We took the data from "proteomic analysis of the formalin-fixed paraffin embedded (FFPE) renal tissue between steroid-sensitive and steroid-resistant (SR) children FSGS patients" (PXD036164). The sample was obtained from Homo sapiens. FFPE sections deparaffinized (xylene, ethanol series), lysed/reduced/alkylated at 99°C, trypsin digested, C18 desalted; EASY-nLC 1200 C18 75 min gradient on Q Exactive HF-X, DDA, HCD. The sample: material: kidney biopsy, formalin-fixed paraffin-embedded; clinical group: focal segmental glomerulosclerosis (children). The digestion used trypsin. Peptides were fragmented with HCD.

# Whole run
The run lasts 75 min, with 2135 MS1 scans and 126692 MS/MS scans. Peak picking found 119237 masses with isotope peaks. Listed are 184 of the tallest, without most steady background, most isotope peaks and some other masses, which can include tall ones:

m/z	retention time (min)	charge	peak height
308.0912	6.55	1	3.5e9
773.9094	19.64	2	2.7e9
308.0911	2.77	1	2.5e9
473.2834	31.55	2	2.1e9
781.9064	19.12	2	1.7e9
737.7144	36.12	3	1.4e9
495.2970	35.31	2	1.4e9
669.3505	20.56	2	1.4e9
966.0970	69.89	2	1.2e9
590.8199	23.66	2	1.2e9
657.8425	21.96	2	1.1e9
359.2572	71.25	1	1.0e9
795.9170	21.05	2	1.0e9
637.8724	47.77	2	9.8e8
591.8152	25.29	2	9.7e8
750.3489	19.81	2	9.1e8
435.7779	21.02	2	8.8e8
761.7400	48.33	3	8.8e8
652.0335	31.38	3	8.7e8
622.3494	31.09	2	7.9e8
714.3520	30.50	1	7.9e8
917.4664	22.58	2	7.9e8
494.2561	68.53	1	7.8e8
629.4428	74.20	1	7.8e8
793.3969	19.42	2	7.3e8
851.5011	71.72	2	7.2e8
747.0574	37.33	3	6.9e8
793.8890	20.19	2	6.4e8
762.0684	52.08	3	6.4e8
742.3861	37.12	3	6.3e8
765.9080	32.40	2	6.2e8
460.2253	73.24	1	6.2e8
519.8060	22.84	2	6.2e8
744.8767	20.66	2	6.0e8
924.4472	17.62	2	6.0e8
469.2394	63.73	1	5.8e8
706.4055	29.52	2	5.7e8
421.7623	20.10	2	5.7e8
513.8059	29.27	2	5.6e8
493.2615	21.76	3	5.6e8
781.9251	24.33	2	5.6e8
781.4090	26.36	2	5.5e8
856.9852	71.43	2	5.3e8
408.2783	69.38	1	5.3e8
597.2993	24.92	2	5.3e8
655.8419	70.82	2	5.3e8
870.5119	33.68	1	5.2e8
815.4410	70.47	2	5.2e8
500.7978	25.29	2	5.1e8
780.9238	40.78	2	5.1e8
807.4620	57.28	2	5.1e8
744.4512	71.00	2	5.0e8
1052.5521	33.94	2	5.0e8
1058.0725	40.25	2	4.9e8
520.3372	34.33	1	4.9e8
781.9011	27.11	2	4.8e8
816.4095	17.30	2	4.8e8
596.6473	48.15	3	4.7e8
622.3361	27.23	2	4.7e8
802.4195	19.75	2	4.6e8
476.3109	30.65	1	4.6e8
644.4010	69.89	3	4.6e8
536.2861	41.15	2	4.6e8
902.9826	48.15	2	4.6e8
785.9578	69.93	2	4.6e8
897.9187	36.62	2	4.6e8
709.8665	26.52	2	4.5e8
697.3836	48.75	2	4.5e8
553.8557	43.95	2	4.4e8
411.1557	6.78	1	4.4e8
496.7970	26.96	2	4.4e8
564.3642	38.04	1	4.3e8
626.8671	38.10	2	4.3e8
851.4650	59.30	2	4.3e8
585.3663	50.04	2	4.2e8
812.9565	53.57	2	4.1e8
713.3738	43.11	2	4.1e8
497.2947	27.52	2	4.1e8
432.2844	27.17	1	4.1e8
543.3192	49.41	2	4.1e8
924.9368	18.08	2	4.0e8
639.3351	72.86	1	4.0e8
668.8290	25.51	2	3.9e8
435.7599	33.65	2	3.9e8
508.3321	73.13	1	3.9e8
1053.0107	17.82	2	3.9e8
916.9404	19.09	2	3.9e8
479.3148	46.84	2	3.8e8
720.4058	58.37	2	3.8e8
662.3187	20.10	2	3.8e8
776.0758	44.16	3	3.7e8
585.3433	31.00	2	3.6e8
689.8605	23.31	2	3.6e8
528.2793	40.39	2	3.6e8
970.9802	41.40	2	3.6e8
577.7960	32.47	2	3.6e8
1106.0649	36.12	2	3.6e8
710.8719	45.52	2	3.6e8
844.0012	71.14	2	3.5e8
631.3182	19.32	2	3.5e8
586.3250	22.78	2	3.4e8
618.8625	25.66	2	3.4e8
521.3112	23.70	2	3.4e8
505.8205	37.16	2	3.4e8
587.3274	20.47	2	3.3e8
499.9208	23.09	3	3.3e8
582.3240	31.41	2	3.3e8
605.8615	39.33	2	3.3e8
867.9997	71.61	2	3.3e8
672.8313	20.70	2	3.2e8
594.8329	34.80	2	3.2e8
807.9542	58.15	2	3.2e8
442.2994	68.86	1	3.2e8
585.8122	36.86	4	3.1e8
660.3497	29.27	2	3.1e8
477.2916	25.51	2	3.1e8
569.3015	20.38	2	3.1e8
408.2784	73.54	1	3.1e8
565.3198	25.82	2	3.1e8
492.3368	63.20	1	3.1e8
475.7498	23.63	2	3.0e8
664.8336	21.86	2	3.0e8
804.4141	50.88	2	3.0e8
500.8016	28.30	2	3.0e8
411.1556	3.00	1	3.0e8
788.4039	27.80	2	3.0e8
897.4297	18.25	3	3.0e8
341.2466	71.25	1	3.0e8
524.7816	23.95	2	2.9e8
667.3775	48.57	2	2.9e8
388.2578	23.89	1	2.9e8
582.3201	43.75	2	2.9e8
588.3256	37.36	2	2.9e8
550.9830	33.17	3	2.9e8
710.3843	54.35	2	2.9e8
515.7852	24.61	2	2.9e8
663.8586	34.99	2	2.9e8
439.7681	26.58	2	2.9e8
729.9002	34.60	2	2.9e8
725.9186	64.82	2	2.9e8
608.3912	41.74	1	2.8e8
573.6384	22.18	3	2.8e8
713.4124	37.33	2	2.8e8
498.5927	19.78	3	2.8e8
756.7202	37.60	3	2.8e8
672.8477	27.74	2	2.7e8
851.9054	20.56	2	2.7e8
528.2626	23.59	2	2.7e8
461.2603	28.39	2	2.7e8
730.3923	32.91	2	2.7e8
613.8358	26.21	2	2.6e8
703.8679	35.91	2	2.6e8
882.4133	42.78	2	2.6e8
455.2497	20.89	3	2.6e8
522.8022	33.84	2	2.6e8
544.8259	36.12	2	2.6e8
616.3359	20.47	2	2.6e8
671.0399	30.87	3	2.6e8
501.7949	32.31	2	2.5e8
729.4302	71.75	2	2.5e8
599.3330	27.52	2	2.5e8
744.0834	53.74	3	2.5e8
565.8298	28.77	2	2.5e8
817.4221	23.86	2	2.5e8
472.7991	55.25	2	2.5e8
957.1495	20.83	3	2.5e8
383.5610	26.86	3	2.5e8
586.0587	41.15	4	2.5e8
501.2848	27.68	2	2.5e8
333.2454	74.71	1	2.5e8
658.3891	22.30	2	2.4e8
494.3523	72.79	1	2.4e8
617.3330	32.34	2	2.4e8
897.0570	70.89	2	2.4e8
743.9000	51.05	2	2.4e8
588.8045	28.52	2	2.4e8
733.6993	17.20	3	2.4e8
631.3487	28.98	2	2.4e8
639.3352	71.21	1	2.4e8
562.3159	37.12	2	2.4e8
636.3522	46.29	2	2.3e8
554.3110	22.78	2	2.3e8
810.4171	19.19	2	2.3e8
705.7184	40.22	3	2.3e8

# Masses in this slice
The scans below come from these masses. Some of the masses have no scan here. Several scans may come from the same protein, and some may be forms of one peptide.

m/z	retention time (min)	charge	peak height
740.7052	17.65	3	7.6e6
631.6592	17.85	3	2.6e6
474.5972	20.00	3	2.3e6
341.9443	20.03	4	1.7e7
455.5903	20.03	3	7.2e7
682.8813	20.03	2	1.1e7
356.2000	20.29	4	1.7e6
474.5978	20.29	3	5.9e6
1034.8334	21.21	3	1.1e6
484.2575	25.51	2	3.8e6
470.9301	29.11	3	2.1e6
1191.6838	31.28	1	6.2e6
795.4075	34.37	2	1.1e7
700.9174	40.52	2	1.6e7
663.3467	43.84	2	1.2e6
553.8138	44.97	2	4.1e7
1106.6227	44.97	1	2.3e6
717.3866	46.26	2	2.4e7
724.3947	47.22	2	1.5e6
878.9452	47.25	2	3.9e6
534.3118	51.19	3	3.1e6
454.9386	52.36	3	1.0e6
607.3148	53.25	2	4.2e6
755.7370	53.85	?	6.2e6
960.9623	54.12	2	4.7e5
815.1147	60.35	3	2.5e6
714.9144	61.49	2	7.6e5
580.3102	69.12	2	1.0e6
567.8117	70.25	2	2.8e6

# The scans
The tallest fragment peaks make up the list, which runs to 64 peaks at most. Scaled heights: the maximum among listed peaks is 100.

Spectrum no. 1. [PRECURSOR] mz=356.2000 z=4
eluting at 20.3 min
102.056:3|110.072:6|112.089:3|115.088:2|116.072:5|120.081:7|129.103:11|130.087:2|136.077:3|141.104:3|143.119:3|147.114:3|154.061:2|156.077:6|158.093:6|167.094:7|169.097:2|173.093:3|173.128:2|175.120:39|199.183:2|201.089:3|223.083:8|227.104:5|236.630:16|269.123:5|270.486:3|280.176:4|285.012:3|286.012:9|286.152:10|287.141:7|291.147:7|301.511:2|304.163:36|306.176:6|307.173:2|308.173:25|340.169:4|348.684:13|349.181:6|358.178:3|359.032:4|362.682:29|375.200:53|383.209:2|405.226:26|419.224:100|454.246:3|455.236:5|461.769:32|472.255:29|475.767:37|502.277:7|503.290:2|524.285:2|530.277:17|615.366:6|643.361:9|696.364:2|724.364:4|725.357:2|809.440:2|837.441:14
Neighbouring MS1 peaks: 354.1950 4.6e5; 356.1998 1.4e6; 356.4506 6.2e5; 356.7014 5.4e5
Assignment: (cam)-IHFRPELPAER
Probability: 55%
Other contenders: IH(cam)FRPELPAER 20%; another sequence or form 25%
These differ only in where the modification sits.
Source protein: Amine oxidase [flavin-containing] A (MAOA, P21397), if the peptide is right
Assignments, assuming the first: imm(E) at 102.06 | imm(H) at 110.07 | imm(R-NH3) at 112.09 | imm(F) at 120.08 | int PA-CO at 141.10 | a_1 at 143.12 | y_1-NH3 at 158.09 | int PA at 169.10 | int AE-CO at 173.09 | y_1 at 175.12 | int AE at 201.09 | int PE at 227.10 | y_4²⁺ at 236.63 | a_2 at 280.18 | y_2-H2O at 286.15 | y_2 at 304.16 | b_4²⁺ at 306.18 | b_2 at 308.17 | y_6-NH3²⁺ at 349.18 | y_3-NH3 at 358.18 | y_3 at 375.20 | b_6²⁺ at 419.22 | y_4-H2O at 454.25 | y_4 at 472.26 | b_7²⁺ at 475.77 | int FRPE at 530.28 | y_6-H2O at 696.36 | a_6 at 809.44 | b_6 at 837.44

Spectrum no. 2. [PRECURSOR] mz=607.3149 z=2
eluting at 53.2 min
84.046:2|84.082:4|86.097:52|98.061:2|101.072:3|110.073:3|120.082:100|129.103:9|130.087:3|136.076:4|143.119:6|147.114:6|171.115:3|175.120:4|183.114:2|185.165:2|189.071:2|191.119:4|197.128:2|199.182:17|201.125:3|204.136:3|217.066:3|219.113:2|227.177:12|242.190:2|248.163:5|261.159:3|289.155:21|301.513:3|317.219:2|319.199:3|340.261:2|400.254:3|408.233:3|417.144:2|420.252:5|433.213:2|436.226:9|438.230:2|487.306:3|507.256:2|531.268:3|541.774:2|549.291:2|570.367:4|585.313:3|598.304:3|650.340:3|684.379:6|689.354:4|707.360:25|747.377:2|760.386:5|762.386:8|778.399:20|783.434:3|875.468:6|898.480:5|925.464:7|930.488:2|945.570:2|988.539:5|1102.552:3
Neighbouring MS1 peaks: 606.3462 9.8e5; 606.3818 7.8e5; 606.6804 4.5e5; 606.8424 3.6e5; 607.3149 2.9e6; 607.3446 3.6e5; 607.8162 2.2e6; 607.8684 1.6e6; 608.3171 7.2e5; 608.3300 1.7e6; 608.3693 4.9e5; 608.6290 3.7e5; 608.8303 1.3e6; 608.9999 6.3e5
Assignment: (fo)-IFFAGTETATK
Probability: 85%
Other contenders: another sequence or form 15%
Source protein: Amine oxidase [flavin-containing] A (MAOA, P21397)
Assignments: imm(E-H2O) at 84.05 | imm(K-NH3) at 84.08 | imm(L/I) at 86.10 | imm(F) at 120.08 | y_1-H2O at 129.10 | y_1-NH3 at 130.09 | y_1 at 147.11 | int FA-CO at 191.12 | int FA at 219.11 | y_2 at 248.16 | a_2 at 261.16 | b_2 at 289.16 | y_3 at 319.20 | a_3 at 408.23 | y_4 at 420.25 | b_3 at 436.23 | b_4 at 507.26 | y_5 at 549.29 | precursor-H2O²⁺ at 598.30 | y_6 at 650.34 | y_7-H2O at 689.35 | y_7 at 707.36 | y_8-H2O at 760.39 | y_8 at 778.40 | y_9 at 925.46

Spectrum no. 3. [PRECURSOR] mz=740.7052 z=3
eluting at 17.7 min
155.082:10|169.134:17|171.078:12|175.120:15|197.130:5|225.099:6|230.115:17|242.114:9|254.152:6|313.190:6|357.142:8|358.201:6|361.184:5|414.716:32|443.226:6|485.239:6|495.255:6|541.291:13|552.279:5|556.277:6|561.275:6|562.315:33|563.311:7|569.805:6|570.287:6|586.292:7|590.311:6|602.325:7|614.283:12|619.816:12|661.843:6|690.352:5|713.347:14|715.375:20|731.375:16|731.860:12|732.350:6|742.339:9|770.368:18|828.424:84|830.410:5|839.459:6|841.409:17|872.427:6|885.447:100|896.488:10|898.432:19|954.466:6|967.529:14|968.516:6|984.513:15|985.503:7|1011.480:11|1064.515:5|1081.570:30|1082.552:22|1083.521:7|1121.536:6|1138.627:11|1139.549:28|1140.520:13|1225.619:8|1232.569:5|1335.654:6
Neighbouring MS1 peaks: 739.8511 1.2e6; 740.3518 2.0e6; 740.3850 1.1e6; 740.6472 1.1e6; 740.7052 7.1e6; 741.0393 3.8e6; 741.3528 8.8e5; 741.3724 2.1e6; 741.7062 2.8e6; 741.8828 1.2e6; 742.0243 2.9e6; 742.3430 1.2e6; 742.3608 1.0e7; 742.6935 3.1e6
Assignment: HNSVRQYTLGEFAREQER
Probability: 90%
Other contenders: none in contention
Source protein: Cysteine/serine-rich nuclear protein 3 (CSRNP3, Q8WYN3)
Assignments: y_1 at 175.12 | b_7²⁺ at 443.23 | b_8-NH3²⁺ at 485.24 | b_9-H2O²⁺ at 541.29 | y_9²⁺ at 561.28 | b_10-NH3²⁺ at 570.29 | b_14²⁺ at 830.41 | b_7 at 885.45 | y_8 at 1064.52 | b_9-H2O at 1081.57 | b_9-NH3 at 1082.55 | y_9 at 1121.54 | b_10-NH3 at 1139.55 | y_11 at 1335.65

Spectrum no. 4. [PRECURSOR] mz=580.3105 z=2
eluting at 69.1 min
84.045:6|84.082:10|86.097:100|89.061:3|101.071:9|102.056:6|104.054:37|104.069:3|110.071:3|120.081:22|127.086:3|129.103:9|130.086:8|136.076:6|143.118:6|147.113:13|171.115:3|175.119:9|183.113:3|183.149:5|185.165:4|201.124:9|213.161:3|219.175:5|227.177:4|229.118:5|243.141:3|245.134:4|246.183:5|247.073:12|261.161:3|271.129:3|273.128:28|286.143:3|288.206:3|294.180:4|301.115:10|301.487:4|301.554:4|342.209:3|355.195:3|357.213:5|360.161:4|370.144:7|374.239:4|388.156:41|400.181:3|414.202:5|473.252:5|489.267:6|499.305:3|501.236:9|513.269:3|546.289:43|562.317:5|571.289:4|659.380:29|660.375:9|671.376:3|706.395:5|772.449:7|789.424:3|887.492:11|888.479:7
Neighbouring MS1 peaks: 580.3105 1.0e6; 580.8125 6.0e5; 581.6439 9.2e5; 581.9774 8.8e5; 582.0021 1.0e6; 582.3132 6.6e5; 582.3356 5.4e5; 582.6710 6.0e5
Assignment: (fo)-IMDLLGDQVK
Probability: 90%
Other contenders: none in contention
Source protein: Amine oxidase [flavin-containing] A (MAOA, P21397)
Assignments: imm(Q-NH3) at 84.05 | imm(K-NH3) at 84.08 | imm(L/I) at 86.10 | imm(Q) at 101.07 | imm(M) at 104.05 | y_1-H2O at 129.10 | y_1-NH3 at 130.09 | y_1 at 147.11 | int DL-CO at 201.12 | int LL at 227.18 | int DL at 229.12 | a_2 at 245.13 | y_2 at 246.18 | int MD at 247.07 | b_2 at 273.13 | int LGD at 286.14 | int GDQ at 301.12 | y_3-NH3 at 357.21 | a_3 at 360.16 | b_3-H2O at 370.14 | y_3 at 374.24 | b_3 at 388.16 | int GDQV at 400.18 | int LGDQ at 414.20 | y_4 at 489.27 | b_4 at 501.24 | y_5 at 546.29 | precursor-H2O²⁺ at 571.29 | y_6 at 659.38 | y_7 at 772.45 | y_8 at 887.49

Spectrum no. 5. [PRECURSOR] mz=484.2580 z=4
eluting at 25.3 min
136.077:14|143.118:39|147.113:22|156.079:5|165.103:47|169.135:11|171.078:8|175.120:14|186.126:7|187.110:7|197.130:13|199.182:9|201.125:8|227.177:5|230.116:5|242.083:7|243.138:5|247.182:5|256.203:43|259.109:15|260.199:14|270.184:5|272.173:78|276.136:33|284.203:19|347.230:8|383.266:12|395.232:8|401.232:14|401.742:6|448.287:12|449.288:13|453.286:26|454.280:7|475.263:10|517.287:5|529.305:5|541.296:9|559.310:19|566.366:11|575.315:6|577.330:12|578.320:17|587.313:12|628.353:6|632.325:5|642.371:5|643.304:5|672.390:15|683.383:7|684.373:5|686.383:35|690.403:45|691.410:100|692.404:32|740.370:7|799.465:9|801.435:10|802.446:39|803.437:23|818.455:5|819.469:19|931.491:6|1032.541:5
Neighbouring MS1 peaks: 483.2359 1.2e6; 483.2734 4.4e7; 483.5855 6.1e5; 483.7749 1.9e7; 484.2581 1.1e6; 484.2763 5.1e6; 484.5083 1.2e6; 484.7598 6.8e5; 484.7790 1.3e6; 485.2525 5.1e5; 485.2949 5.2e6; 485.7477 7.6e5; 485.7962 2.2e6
Assignment: none found

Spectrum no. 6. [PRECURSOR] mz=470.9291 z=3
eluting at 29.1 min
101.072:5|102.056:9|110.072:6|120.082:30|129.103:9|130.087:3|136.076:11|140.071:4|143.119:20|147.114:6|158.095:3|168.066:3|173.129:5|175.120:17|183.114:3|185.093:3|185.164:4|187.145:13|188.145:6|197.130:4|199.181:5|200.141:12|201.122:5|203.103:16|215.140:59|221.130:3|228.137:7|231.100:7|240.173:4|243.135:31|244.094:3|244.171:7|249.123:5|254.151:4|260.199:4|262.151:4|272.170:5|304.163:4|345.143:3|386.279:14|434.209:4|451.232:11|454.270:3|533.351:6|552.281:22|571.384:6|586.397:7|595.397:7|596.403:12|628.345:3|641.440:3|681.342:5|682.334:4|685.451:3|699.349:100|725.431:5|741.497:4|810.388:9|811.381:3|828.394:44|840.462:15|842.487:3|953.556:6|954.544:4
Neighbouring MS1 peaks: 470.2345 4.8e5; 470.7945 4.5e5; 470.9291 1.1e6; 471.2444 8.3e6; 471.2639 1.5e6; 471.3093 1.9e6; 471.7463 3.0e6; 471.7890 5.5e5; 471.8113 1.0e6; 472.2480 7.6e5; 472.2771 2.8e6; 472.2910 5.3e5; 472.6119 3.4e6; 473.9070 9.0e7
Assignment: TENLLGSYFPK(me)K
Probability: 75%
Other contenders: another sequence or form 25%
Source protein: Proteasome activator complex subunit 1 (PSME1, Q06323), if the peptide is right
Assignments: imm(E) at 102.06 | imm(F) at 120.08 | y_1-H2O at 129.10 | y_1-NH3 at 130.09 | imm(Y) at 136.08 | y_1 at 147.11 | a_2 at 203.10 | b_2 at 231.10 | b_3 at 345.14 | y_3 at 386.28 | y_4 at 533.35 | b_6 at 628.35 | y_7 at 840.46 | y_8 at 953.56

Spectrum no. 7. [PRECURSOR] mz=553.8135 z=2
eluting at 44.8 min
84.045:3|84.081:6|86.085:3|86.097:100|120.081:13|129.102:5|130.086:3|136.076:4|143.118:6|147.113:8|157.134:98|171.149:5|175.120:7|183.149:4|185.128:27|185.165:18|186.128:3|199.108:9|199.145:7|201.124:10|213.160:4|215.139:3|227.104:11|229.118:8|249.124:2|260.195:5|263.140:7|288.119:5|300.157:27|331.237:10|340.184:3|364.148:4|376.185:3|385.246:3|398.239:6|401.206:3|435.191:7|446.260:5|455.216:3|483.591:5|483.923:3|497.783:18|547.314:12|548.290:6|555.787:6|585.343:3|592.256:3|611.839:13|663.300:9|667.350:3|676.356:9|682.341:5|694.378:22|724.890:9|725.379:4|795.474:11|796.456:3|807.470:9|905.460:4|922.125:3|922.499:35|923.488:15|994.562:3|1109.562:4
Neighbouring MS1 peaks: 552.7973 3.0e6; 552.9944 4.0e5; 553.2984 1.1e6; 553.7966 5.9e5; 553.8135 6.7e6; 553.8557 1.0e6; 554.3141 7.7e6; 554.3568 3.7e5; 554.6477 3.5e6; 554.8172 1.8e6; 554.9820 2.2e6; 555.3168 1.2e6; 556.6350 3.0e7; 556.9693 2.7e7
Assignment: AIDLFTDAIK
Probability: 99%
Other contenders: none in contention
Source protein: Hsc70-interacting protein (ST13, P50502) (or a close relative)
Assignments: imm(K-NH3) at 84.08 | imm(L/I) at 86.10 | imm(F) at 120.08 | y_1-H2O at 129.10 | y_1-NH3 at 130.09 | y_1 at 147.11 | a_2 at 157.13 | b_2 at 185.13 | int ID-CO at 201.12 | int ID at 229.12 | int FT at 249.12 | y_2 at 260.20 | int TDA at 288.12 | b_3 at 300.16 | y_3 at 331.24 | int TDAI at 401.21 | int FTDA at 435.19 | y_4 at 446.26 | y_5 at 547.31 | y_6-H2O at 676.36 | y_6 at 694.38 | y_7 at 807.47 | y_8-NH3 at 905.46 | y_8 at 922.50

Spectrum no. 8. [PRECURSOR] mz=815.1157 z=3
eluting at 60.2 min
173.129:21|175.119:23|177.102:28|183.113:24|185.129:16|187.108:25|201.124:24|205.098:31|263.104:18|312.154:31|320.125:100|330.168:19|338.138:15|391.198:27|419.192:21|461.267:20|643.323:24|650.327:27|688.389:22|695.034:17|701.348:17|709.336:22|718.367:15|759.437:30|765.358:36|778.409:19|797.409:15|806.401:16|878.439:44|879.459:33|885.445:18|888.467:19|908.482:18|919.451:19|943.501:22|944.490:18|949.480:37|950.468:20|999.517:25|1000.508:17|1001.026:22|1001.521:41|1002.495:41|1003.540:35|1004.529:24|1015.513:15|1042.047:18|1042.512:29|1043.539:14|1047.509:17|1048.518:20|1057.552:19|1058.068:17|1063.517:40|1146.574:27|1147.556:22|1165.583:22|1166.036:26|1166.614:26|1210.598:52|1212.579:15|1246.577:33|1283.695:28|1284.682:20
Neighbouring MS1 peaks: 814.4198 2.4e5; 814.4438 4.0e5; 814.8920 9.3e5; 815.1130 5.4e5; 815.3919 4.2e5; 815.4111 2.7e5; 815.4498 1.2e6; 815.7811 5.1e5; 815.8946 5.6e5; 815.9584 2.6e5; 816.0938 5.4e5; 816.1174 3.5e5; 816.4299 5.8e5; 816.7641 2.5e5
Assignment: ISELDAFLK(me)EPALNEANLSNLK
Probability: 15%
Other contenders: ISELD(me)AFLKEPALNEANLSNLK 15%; ISELDAFLKE(me)PALNEANLSNLK 5%; another sequence or form 65%
These differ only in where the modification sits.
Source protein: Proteasome activator complex subunit 1 (PSME1, Q06323), if the peptide is right
Assignments, assuming the first: a_2 at 173.13 | b_2-H2O at 183.11 | b_2 at 201.12 | b_3-H2O at 312.15 | b_3 at 330.17 | y_4 at 461.27 | y_6 at 688.39 | y_7 at 759.44 | b_14²⁺ at 778.41 | b_16²⁺ at 878.44 | y_8 at 888.47 | y_17²⁺ at 943.50 | y_18²⁺ at 1001.03 | y_18²⁺ iso1 at 1001.52 | y_9 at 1002.50 | y_19²⁺ at 1057.55 | y_21²⁺ at 1165.58 | y_12 at 1283.70

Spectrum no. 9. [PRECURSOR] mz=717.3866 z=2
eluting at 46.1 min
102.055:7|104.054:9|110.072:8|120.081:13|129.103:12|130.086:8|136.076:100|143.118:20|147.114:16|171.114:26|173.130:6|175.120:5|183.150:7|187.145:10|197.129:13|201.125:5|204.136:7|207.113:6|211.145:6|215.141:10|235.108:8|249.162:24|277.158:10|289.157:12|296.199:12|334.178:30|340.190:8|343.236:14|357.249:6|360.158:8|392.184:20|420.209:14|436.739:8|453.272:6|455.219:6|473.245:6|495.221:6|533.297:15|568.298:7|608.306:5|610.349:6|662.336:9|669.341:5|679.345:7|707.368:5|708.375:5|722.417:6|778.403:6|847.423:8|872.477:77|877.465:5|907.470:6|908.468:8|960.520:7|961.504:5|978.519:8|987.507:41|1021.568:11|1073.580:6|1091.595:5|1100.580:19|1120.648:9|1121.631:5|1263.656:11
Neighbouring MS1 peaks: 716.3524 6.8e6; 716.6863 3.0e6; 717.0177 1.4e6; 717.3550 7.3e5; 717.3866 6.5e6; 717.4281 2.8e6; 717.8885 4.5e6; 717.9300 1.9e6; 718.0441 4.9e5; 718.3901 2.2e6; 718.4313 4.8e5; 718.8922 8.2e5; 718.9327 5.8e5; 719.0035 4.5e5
Assignment: VAYLDPLELSEGK
Probability: 99%
Other contenders: none in contention
Source protein: Basal cell adhesion molecule (BCAM, P50895)
Assignments: imm(E) at 102.06 | y_1-H2O at 129.10 | y_1-NH3 at 130.09 | imm(Y) at 136.08 | a_2 at 143.12 | y_1 at 147.11 | b_2 at 171.11 | int LS-CO at 173.13 | int PL-CO at 183.15 | int LS at 201.13 | y_2 at 204.14 | int AY-CO at 207.11 | int PL at 211.15 | int AY at 235.11 | int YL-CO at 249.16 | int YL at 277.16 | b_3 at 334.18 | int PLE at 340.19 | int YLD at 392.18 | y_4 at 420.21 | y_8²⁺ at 436.74 | int PLEL at 453.27 | int DPLE at 455.22 | y_5 at 533.30 | y_6 at 662.34 | precursor-H2O²⁺ at 708.38 | y_8 at 872.48 | y_9 at 987.51 | y_10 at 1100.58 | y_11 at 1263.66

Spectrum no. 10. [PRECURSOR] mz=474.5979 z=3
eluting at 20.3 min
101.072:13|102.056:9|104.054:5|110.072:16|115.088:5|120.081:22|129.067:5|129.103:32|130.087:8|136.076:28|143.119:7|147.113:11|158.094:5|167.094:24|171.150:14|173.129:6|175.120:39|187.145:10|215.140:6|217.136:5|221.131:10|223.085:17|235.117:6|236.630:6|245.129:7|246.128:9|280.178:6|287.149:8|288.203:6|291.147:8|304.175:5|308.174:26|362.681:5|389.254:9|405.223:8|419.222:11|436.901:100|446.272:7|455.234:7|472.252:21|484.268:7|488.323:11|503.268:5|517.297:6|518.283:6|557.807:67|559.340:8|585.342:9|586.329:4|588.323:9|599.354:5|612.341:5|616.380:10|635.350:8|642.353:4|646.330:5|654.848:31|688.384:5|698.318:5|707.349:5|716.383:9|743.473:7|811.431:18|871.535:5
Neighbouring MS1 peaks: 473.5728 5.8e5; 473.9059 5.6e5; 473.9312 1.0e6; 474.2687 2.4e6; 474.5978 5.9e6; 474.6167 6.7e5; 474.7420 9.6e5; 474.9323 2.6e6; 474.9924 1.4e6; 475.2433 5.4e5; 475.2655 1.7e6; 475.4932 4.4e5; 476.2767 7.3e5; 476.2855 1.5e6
Assignment: IH(cam)FRPELPAER
Probability: 90%
Other contenders: none in contention
Source protein: Amine oxidase [flavin-containing] A (MAOA, P21397)
Assignments: imm(E) at 102.06 | imm(H) at 110.07 | imm(F) at 120.08 | y_1-NH3 at 158.09 | y_1 at 175.12 | y_4²⁺ at 236.63 | a_2 at 280.18 | b_2 at 308.17 | b_6²⁺ at 419.22 | y_10³⁺ at 436.90 | b_3 at 455.23 | y_4 at 472.25 | y_8²⁺ at 484.27 | y_9²⁺ at 557.81 | y_5 at 585.34 | y_10-NH3²⁺ at 646.33 | y_10²⁺ at 654.85 | y_7 at 811.43

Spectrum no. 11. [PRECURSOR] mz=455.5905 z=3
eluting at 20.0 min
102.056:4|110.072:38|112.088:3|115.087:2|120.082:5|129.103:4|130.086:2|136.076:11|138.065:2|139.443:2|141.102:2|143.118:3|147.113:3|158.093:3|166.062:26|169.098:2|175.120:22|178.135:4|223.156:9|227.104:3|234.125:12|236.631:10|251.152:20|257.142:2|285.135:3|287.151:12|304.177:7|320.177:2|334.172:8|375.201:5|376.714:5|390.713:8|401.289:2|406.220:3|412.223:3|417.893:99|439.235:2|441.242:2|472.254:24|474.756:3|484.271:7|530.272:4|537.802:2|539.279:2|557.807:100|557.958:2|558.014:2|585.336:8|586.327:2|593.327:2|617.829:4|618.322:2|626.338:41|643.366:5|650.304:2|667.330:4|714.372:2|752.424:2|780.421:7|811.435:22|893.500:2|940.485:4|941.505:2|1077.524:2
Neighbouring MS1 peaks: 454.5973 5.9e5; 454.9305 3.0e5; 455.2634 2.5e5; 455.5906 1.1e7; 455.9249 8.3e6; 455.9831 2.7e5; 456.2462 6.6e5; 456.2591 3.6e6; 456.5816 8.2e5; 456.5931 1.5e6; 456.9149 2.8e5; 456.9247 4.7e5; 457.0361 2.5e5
Compared with scan 10, the neutral mass is about 57.02 Da lighter. Shared peaks include that scan's y_1, y_4, y_4²⁺, y_5, y_7, y_8²⁺ and y_9²⁺. Moved by the same mass, divided by the ion's charge: scan 10's b_2 to 251.15, b_6²⁺ to 390.71, y_10²⁺ to 626.34, y_10³⁺ to 417.89.
Assignment: IHFRPELPAER
Probability: 99%
Other contenders: none in contention
Source protein: Amine oxidase [flavin-containing] A (MAOA, P21397)
Assignments: imm(E) at 102.06 | imm(H) at 110.07 | imm(R-NH3) at 112.09 | imm(F) at 120.08 | int PA-CO at 141.10 | y_1-NH3 at 158.09 | int PA at 169.10 | y_1 at 175.12 | a_2 at 223.16 | int PE at 227.10 | y_4²⁺ at 236.63 | b_2 at 251.15 | int HF-CO at 257.14 | int HF at 285.14 | int FR at 304.18 | y_3 at 375.20 | b_6²⁺ at 390.71 | y_7²⁺ at 406.22 | y_10³⁺ at 417.89 | y_4 at 472.25 | y_8²⁺ at 484.27 | int FRPE at 530.27 | y_9²⁺ at 557.81 | y_5 at 585.34 | y_10-NH3²⁺ at 617.83 | y_10²⁺ at 626.34 | a_6 at 752.42 | b_6 at 780.42 | y_7 at 811.44 | b_7 at 893.50

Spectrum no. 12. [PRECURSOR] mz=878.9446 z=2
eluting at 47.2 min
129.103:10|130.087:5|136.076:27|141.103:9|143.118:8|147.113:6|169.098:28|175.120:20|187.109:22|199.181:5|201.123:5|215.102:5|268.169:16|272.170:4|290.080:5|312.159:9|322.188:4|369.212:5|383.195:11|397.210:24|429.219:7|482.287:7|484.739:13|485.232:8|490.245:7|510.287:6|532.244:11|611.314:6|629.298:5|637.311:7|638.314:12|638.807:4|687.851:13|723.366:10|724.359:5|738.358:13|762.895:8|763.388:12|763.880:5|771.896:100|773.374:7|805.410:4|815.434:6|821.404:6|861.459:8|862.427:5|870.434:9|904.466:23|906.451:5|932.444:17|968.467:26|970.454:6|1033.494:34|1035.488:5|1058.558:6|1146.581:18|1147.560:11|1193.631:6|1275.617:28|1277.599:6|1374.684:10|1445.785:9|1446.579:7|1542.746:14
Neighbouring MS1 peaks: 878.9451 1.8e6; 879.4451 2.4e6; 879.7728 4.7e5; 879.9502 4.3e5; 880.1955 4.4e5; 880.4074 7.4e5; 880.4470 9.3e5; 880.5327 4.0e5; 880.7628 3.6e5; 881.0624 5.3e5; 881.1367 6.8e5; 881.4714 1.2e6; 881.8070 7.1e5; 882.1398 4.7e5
Assignment: DVPAVEITH(cam)TFWER
Probability: 90%
Other contenders: none in contention
Source protein: Amine oxidase [flavin-containing] A (MAOA, P21397)
Assignments: int PA-CO at 141.10 | int PA at 169.10 | y_1 at 175.12 | a_2 at 187.11 | b_2 at 215.10 | int VPA at 268.17 | b_3 at 312.16 | b_4 at 383.20 | int PAVE at 397.21 | y_3 at 490.25 | b_6 at 611.31 | y_9-H2O²⁺ at 629.30 | y_4 at 637.31 | y_9²⁺ at 638.31 | y_10²⁺ at 687.85 | y_11²⁺ at 723.37 | y_5 at 738.36 | y_12-H2O²⁺ at 762.90 | y_12-NH3²⁺ at 763.39 | y_12²⁺ at 771.90 | precursor-NH3²⁺ at 870.43 | y_6 at 932.44 | y_7 at 1033.49 | y_8 at 1146.58 | y_9 at 1275.62 | y_10 at 1374.68

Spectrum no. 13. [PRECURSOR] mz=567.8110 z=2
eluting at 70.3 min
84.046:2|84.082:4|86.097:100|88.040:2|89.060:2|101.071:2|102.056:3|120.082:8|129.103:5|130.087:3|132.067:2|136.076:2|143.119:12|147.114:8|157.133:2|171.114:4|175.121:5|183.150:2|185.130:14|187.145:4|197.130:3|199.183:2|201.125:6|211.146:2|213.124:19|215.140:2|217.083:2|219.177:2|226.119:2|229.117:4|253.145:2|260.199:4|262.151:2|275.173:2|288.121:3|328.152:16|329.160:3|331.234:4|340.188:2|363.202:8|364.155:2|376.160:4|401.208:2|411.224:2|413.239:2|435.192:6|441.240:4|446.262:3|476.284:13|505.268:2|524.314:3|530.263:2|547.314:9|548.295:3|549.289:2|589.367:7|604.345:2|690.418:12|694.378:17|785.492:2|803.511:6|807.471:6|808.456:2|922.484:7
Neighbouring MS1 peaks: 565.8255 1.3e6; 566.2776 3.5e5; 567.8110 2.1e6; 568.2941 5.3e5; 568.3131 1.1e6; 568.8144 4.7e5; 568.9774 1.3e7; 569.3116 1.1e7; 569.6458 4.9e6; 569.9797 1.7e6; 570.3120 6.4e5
Relative to scan 7, the neutral mass is about 28.00 Da heavier. Recurring here: that scan's y_1, y_2, y_3, y_4, y_5, y_6, y_7 and y_8. Moved by the same mass: that scan's b_2 to 213.12, b_3 to 328.15.
Assignment: (fo)-AIDLFTDAIK
Probability: 85%
Other contenders: another sequence or form 15%
Source protein: Hsc70-interacting protein (ST13, P50502) (or a close relative)
Assignments: imm(K-NH3) at 84.08 | imm(L/I) at 86.10 | imm(D) at 88.04 | imm(F) at 120.08 | y_1-H2O at 129.10 | y_1-NH3 at 130.09 | y_1 at 147.11 | a_2 at 185.13 | b_2 at 213.12 | int TD at 217.08 | y_2 at 260.20 | int TDA at 288.12 | b_3 at 328.15 | y_3 at 331.23 | int FTD at 364.16 | int TDAI at 401.21 | a_4 at 413.24 | int FTDA at 435.19 | b_4 at 441.24 | y_4 at 446.26 | y_5 at 547.31 | y_6 at 694.38 | y_7 at 807.47 | y_8 at 922.48

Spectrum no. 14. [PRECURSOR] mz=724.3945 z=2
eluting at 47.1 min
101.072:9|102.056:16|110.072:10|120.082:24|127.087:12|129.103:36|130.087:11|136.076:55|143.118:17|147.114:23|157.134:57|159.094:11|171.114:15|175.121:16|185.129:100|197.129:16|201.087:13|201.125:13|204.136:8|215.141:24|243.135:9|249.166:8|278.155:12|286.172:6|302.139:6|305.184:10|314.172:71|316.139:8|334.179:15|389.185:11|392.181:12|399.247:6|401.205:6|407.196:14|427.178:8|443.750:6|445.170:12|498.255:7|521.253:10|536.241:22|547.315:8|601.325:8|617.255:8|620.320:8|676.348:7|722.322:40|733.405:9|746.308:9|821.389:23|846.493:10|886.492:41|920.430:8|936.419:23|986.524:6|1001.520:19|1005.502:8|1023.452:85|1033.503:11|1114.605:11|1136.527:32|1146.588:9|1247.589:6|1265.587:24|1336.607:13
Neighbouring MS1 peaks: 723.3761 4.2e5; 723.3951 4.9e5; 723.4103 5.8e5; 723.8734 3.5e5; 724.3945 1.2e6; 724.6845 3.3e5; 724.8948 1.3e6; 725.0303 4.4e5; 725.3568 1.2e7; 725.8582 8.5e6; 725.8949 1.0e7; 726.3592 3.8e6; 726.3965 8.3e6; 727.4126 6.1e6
Against scan 9, the neutral mass is about 14.02 Da heavier. Shared peaks include scan 9's b_2, b_3, y_1 and y_2. Shifted by that mass, divided by the ion's charge: scan 9's y_5 to 547.32, y_6 to 676.35, y_8 to 886.49, y_8²⁺ to 443.75, y_9 to 1001.52.
Assignment: VAYLDPLELSE(me)GK
Probability: 80%
Other contenders: VAYLDPLE(me)LSEGK 5%; another sequence or form 15%
These differ only in where the modification sits.
Source protein: Basal cell adhesion molecule (BCAM, P50895)
Assignments, assuming the first: imm(E) at 102.06 | y_1-H2O at 129.10 | y_1-NH3 at 130.09 | imm(Y) at 136.08 | a_2 at 143.12 | y_1 at 147.11 | b_2 at 171.11 | y_2 at 204.14 | b_3 at 334.18 | int YLD at 392.18 | int LSE(me)G at 401.21 | y_8²⁺ at 443.75 | y_5 at 547.32 | y_6 at 676.35 | y_8 at 886.49 | y_9 at 1001.52 | y_10 at 1114.61

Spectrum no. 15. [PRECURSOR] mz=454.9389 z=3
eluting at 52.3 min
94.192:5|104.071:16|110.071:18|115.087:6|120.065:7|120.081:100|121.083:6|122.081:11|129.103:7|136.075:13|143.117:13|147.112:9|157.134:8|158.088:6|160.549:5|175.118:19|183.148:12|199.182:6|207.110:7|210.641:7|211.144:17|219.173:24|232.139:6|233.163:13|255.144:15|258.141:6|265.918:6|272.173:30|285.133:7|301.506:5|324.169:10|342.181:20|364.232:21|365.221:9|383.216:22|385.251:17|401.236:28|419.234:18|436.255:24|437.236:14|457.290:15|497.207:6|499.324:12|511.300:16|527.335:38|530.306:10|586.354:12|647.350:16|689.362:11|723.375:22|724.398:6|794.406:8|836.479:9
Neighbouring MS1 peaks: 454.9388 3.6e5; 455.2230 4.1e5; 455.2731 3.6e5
Assignment: LLHFPDLAALPR
Probability: 99%
Other contenders: none in contention
Source protein: Transforming growth factor beta activator LRRC32 (LRRC32, Q14392)
Assignments: imm(H) at 110.07 | imm(F) at 120.08 | imm(F) iso1 at 121.08 | y_1 at 175.12 | int LP-CO at 183.15 | a_2 at 199.18 | int LP at 211.14 | y_2-NH3 at 255.14 | y_2 at 272.17 | int HF at 285.13 | b_3 at 364.23 | y_3 at 385.25 | int HFPD at 497.21 | b_4 at 511.30 | y_5 at 527.34 | b_6 at 723.38 | b_7 at 836.48

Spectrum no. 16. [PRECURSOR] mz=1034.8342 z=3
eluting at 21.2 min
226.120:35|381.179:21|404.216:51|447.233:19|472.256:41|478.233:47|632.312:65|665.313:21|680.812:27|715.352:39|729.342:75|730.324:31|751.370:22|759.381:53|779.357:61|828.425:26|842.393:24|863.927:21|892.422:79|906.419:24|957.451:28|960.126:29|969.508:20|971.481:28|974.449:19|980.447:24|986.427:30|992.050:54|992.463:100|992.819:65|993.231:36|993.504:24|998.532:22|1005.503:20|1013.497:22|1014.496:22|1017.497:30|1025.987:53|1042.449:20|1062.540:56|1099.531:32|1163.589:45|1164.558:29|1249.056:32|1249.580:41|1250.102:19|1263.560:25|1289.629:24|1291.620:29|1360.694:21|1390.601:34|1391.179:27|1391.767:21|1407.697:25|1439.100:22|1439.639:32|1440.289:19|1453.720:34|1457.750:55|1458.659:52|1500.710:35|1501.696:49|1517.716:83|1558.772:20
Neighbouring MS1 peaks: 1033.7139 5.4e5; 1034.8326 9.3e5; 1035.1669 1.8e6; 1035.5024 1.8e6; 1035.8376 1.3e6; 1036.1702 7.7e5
Assignment: GAPPPGEPGLSHSGSEQPEQTGLLM(ox)GGASGGAR
Probability: 90%
Other contenders: none in contention
Source protein: Basal cell adhesion molecule (BCAM, P50895)
Assignments: b_3 at 226.12 | y_9-H2O²⁺ at 381.18 | y_5 at 447.23 | int PPPGE at 478.23 | y_8 at 632.31 | y_9-CH4SO at 715.35 | b_16²⁺ at 729.34 | y_16²⁺ at 759.38 | y_9 at 779.36 | y_10 at 892.42 | b_19²⁺ at 906.42 | y_11 at 1005.50 | precursor-CH4SO³⁺ at 1013.50 | y_12 at 1062.54 | y_13 at 1163.59 | b_16-H2O at 1439.64 | y_16-NH3 at 1500.71 | y_16 at 1517.72

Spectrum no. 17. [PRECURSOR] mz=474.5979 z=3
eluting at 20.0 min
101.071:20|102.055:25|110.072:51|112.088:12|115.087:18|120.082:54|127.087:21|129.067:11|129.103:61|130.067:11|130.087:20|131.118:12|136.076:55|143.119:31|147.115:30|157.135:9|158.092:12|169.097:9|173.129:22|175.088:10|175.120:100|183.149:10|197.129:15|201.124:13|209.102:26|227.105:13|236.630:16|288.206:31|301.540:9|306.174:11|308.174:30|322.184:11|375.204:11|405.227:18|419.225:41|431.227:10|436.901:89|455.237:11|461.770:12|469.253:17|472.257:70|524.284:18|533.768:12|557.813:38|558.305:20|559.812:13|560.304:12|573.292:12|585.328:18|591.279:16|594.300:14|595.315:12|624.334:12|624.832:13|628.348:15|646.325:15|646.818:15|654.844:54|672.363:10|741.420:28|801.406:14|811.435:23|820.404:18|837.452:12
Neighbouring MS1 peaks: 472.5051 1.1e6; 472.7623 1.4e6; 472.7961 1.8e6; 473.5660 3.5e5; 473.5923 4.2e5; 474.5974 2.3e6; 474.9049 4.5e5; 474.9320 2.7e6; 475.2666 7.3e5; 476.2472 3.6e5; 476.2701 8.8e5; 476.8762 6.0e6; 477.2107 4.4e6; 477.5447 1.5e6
The same precursor as scan 10 and at about the same time. Recurring here: scan 10's y_1, y_4, y_4²⁺, y_5, y_7, y_9²⁺, y_10²⁺ and y_10³⁺.
Assignment: IH(cam)FRPELPAER
Probability: 70%
Other contenders: another sequence or form 30%
Source protein: Amine oxidase [flavin-containing] A (MAOA, P21397), if the peptide is right
Assignments: imm(E) at 102.06 | imm(H) at 110.07 | imm(R-NH3) at 112.09 | imm(F) at 120.08 | y_1-NH3 at 158.09 | int PA at 169.10 | y_1 at 175.12 | int PE at 227.11 | y_4²⁺ at 236.63 | b_4²⁺ at 306.17 | b_2 at 308.17 | y_3 at 375.20 | b_6²⁺ at 419.23 | y_10³⁺ at 436.90 | b_3 at 455.24 | y_4 at 472.26 | b_8²⁺ at 524.28 | y_9²⁺ at 557.81 | b_9²⁺ at 559.81 | y_5 at 585.33 | int H(cam)FRP at 595.32 | b_10²⁺ at 624.33 | b_10²⁺ iso1 at 624.83 | y_10-NH3²⁺ at 646.33 | y_10²⁺ at 654.84 | y_7 at 811.44 | b_6-NH3 at 820.40 | b_6 at 837.45

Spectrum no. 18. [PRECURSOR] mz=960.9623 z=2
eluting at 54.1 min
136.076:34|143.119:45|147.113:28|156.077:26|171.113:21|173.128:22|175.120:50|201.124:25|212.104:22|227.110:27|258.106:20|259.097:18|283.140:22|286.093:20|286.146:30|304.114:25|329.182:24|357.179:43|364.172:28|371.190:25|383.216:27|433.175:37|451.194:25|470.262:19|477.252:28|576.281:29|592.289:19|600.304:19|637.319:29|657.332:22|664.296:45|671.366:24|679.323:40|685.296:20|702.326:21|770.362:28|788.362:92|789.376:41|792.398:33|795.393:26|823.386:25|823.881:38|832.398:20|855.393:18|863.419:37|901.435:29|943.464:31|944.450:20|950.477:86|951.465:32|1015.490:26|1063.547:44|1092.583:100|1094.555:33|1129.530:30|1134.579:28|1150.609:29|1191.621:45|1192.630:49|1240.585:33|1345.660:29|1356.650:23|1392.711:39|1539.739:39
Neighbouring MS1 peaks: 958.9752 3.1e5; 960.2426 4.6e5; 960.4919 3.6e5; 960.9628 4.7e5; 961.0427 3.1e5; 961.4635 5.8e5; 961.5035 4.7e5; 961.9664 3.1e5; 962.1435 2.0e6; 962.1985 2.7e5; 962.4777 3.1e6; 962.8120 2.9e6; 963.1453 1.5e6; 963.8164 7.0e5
Assignment: (fo)-STSFNVQDLLPDHEYK
Probability: 35%
Other contenders: another sequence or form 65%
Source protein: Myosin light chain kinase, smooth muscle (MYLK, Q15746), if the peptide is right
Assignments: imm(Y) at 136.08 | y_1 at 147.11 | b_3 at 304.11 | b_4-H2O at 433.18 | y_4 at 576.28 | b_6 at 664.30 | y_6-H2O at 770.36 | y_6 at 788.36 | y_7 at 901.44 | y_9 at 1129.53 | y_10-NH3 at 1240.59

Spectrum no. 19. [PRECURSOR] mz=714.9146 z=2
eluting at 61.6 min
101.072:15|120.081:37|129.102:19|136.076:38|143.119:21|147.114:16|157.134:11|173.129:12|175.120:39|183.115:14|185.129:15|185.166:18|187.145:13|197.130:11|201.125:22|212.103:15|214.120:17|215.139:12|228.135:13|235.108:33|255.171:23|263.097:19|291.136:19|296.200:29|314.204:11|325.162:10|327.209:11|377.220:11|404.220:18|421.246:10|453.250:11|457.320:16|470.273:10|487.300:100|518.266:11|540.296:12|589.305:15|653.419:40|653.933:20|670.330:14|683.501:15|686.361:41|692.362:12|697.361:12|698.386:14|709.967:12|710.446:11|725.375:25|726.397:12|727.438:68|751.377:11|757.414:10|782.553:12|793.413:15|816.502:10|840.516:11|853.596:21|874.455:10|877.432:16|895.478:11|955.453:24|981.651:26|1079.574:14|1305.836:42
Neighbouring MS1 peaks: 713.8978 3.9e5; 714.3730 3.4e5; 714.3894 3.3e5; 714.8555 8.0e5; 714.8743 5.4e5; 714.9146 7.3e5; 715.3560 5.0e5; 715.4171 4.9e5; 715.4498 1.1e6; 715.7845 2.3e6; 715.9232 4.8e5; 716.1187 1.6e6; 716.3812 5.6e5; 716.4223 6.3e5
Assignment: (fo)-YVINAIPPTLTAK
Probability: 90%
Other contenders: none in contention
Source protein: Amine oxidase [flavin-containing] A (MAOA, P21397)
Assignments: y_1-H2O at 129.10 | imm(Y) at 136.08 | y_1 at 147.11 | y_2-NH3 at 201.13 | b_2 at 291.14 | b_3 at 404.22 | b_4 at 518.27 | b_5 at 589.31 | y_7 at 727.44 | y_8 at 840.52

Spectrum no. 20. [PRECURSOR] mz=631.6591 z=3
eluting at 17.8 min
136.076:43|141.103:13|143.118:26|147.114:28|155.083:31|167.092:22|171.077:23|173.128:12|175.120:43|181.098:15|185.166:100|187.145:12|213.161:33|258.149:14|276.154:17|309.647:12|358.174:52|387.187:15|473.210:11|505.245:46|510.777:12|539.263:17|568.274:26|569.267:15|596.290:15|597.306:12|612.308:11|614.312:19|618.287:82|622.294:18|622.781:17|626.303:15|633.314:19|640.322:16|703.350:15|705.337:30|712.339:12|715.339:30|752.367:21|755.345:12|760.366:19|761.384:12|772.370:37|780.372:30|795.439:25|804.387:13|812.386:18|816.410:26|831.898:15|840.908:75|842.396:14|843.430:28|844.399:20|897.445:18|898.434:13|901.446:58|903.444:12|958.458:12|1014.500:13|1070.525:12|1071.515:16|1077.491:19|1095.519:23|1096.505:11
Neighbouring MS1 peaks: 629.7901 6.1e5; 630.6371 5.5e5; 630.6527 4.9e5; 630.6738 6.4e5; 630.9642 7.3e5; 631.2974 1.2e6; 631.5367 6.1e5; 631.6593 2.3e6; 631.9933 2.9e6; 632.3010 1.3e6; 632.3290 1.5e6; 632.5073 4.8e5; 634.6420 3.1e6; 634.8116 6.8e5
Assignment: VLGSQEALH(cam)PVHYEEK
Probability: 70%
Other contenders: another sequence or form 30%
Source protein: Amine oxidase [flavin-containing] A (MAOA, P21397), if the peptide is right
Assignments: imm(Y) at 136.08 | y_1 at 147.11 | a_2 at 185.17 | b_2 at 213.16 | y_2-H2O at 258.15 | y_2 at 276.15 | y_3-H2O at 387.19 | y_8-H2O²⁺ at 539.26 | y_9-NH3²⁺ at 596.29 | b_6 at 614.31 | y_10²⁺ at 640.32 | y_12-NH3²⁺ at 760.37 | y_6 at 804.39 | y_13²⁺ at 812.39 | y_14-H2O²⁺ at 831.90 | y_14²⁺ at 840.91 | y_15²⁺ at 897.45 | y_7 at 901.45 | y_8-H2O at 1077.49 | y_8 at 1095.52

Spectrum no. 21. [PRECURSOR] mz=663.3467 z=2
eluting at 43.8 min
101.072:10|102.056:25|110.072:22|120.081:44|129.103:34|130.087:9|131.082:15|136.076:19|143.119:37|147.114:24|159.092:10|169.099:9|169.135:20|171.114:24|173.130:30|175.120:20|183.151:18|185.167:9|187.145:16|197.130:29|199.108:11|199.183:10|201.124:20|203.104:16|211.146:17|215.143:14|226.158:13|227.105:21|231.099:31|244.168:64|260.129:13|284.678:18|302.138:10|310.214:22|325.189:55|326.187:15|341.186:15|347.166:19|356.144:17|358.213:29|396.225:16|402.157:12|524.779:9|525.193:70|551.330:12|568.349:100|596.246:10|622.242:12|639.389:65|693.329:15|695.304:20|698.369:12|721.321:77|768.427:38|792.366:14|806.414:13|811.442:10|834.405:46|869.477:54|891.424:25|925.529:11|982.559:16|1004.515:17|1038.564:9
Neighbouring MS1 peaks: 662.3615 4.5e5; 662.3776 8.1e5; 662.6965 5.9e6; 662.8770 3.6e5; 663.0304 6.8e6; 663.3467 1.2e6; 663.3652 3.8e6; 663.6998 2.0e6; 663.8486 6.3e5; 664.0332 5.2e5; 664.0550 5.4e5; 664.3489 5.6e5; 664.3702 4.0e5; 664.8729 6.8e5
Assignment: (cam)-TENLLGSYFPK
Probability: 35%
Other contenders: another sequence or form 65%
Source protein: Proteasome activator complex subunit 1 (PSME1, Q06323), if the peptide is right
Assignments: imm(E) at 102.06 | imm(F) at 120.08 | y_1-H2O at 129.10 | y_1-NH3 at 130.09 | a_1 at 131.08 | imm(Y) at 136.08 | y_1 at 147.11 | y_2-H2O at 226.16 | y_2 at 244.17 | a_2 at 260.13 | y_7 at 811.44 | y_9 at 1038.56

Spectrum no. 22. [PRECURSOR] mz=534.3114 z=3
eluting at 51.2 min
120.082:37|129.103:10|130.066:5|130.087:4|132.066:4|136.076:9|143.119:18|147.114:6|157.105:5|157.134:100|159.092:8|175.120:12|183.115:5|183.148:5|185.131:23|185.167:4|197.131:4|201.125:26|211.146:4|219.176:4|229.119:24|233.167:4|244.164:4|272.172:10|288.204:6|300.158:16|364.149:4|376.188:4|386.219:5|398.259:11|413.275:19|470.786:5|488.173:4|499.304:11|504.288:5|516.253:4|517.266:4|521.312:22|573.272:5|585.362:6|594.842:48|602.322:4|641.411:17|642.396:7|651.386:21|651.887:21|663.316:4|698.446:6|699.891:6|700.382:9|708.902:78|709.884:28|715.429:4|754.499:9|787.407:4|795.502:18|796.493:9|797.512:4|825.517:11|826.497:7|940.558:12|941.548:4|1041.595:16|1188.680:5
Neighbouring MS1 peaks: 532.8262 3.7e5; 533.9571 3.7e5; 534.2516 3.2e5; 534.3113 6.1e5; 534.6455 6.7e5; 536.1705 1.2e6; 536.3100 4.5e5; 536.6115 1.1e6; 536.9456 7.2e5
Against scan 7, this peptide measures about 494.30 Da heavier. Recurring here: that scan's b_2 and b_3. Shifted by that mass: that scan's y_1 to 641.41 (y_5 here), y_2 to 754.50 (y_6 here), y_4 to 940.56 (y_8 here), y_5 to 1041.60 (y_9 here), y_6 to 1188.68 (y_10 here).
Assignment: AIDLFTDAIK(me)LNPR
Probability: 90%
Other contenders: none in contention
Source protein: Hsc70-interacting protein (ST13, P50502) (or a close relative)
Assignments: imm(F) at 120.08 | a_2 at 157.13 | y_1 at 175.12 | b_2 at 185.13 | int ID-CO at 201.13 | int ID at 229.12 | y_2 at 272.17 | b_3 at 300.16 | int DLF at 376.19 | y_3 at 386.22 | y_7²⁺ at 413.28 | y_8²⁺ at 470.79 | y_4 at 499.30 | y_9²⁺ at 521.31 | y_10²⁺ at 594.84 | y_5 at 641.41 | y_11²⁺ at 651.39 | y_11²⁺ iso1 at 651.89 | y_12-H2O²⁺ at 699.89 | y_12-NH3²⁺ at 700.38 | y_12²⁺ at 708.90 | y_6 at 754.50 | y_8 at 940.56 | y_9 at 1041.60 | y_10 at 1188.68

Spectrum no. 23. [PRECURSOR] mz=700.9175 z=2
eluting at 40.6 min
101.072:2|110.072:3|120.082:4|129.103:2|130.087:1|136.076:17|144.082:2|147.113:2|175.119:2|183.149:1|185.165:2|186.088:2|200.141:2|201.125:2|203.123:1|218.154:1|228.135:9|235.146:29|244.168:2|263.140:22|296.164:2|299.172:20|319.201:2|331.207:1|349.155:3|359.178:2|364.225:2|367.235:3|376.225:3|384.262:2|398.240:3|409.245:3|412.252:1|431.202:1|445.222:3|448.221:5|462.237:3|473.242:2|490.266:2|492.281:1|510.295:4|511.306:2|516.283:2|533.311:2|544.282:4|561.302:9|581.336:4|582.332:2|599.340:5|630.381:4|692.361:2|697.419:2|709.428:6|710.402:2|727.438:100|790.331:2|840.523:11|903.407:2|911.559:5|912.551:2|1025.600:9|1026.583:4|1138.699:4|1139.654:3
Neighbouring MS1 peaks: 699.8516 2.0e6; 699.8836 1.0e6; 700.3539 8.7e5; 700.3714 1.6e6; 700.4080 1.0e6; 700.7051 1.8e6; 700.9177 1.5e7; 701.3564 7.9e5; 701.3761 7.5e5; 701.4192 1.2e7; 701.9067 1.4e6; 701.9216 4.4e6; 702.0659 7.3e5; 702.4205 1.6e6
Relative to scan 19, this peptide measures about 27.99 Da lighter. The peaks in common include that scan's y_1, y_7 and y_8. Shifted by that mass: that scan's b_2 to 263.14, b_3 to 376.23, b_4 to 490.27, b_5 to 561.30.
Assignment: YVINAIPPTLTAK
Probability: 99%
Other contenders: none in contention
Source protein: Amine oxidase [flavin-containing] A (MAOA, P21397)
Assignments: y_1-H2O at 129.10 | y_1-NH3 at 130.09 | imm(Y) at 136.08 | y_1 at 147.11 | int NA at 186.09 | y_2-H2O at 200.14 | y_2-NH3 at 201.13 | y_2 at 218.15 | int IN at 228.14 | a_2 at 235.15 | b_2 at 263.14 | int PPT at 296.16 | int INA at 299.17 | y_3 at 319.20 | y_7²⁺ at 364.23 | b_3 at 376.23 | int VINA at 398.24 | int IPPT at 409.25 | y_8-NH3²⁺ at 412.25 | b_4-NH3 at 473.24 | b_4 at 490.27 | int PPTLT at 510.30 | a_5 at 533.31 | b_5-NH3 at 544.28 | b_5 at 561.30 | int PPTLTA at 581.34 | y_6 at 630.38 | y_7-H2O at 709.43 | y_7-NH3 at 710.40 | y_7 at 727.44 | y_8 at 840.52 | y_9 at 911.56 | y_10 at 1025.60 | y_11 at 1138.70

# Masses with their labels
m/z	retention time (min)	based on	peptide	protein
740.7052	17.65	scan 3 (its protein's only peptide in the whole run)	HNSVRQYTLGEFAREQER	CSRNP3 (rests on one peptide)
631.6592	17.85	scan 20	VLGSQEALH(cam)PVHYEEK (uncertain)	MAOA, if the peptide is right
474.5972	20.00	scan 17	IH(cam)FRPELPAER (uncertain)	MAOA, if the peptide is right
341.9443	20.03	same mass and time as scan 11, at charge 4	IHFRPELPAER	MAOA
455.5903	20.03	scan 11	IHFRPELPAER	MAOA
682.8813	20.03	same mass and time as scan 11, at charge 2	IHFRPELPAER	MAOA
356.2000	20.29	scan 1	(cam)-IHFRPELPAER (uncertain)	MAOA, if the peptide is right
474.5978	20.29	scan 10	IH(cam)FRPELPAER	MAOA
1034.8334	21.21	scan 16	GAPPPGEPGLSHSGSEQPEQTGLLM(ox)GGASGGAR	BCAM
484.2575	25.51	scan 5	unlabelled	-
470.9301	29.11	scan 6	TENLLGSYFPK(me)K (uncertain)	PSME1, if the peptide is right
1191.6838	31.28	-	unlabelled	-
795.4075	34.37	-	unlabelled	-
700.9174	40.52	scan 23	YVINAIPPTLTAK	MAOA
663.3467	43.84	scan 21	(cam)-TENLLGSYFPK (only a guess)	PSME1, if the peptide is right
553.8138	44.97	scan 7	AIDLFTDAIK	ST13 (or a close relative)
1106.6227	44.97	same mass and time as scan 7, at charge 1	AIDLFTDAIK	ST13 (or a close relative)
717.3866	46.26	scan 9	VAYLDPLELSEGK	BCAM
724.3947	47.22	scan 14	VAYLDPLELSE(me)GK (site uncertain)	BCAM
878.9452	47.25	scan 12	DVPAVEITH(cam)TFWER	MAOA
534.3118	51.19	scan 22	AIDLFTDAIK(me)LNPR	ST13 (or a close relative)
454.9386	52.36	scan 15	LLHFPDLAALPR	LRRC32
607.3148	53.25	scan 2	(fo)-IFFAGTETATK	MAOA
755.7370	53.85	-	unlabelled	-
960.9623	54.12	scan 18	(fo)-STSFNVQDLLPDHEYK (only a guess)	MYLK, if the peptide is right
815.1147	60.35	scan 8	ISELDAFLK(me)EPALNEANLSNLK (only a guess)	PSME1, if the peptide is right
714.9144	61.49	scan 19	(fo)-YVINAIPPTLTAK	MAOA
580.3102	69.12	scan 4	(fo)-IMDLLGDQVK	MAOA
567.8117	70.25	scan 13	(fo)-AIDLFTDAIK	ST13 (or a close relative)

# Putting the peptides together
- Scans 2, 4, 10, 11, 12, 19 and 23: 5 peptides of Amine oxidase [flavin-containing] A (MAOA, P21397). These scans cover residues 230-239, 268-291, 430-440 and 480-493 of its 527 residues. Scans 1, 17 and 20 may belong here too.
- Scans 7, 13 and 22: 2 peptides of Hsc70-interacting protein (ST13, P50502). These scans cover residues 133-146 of its 369 residues. Each could also come from a close relative.
- Scans 9, 14 and 16: 2 peptides of Basal cell adhesion molecule (BCAM, P50895). These scans cover residues 358-370 and 586-618 of its 628 residues.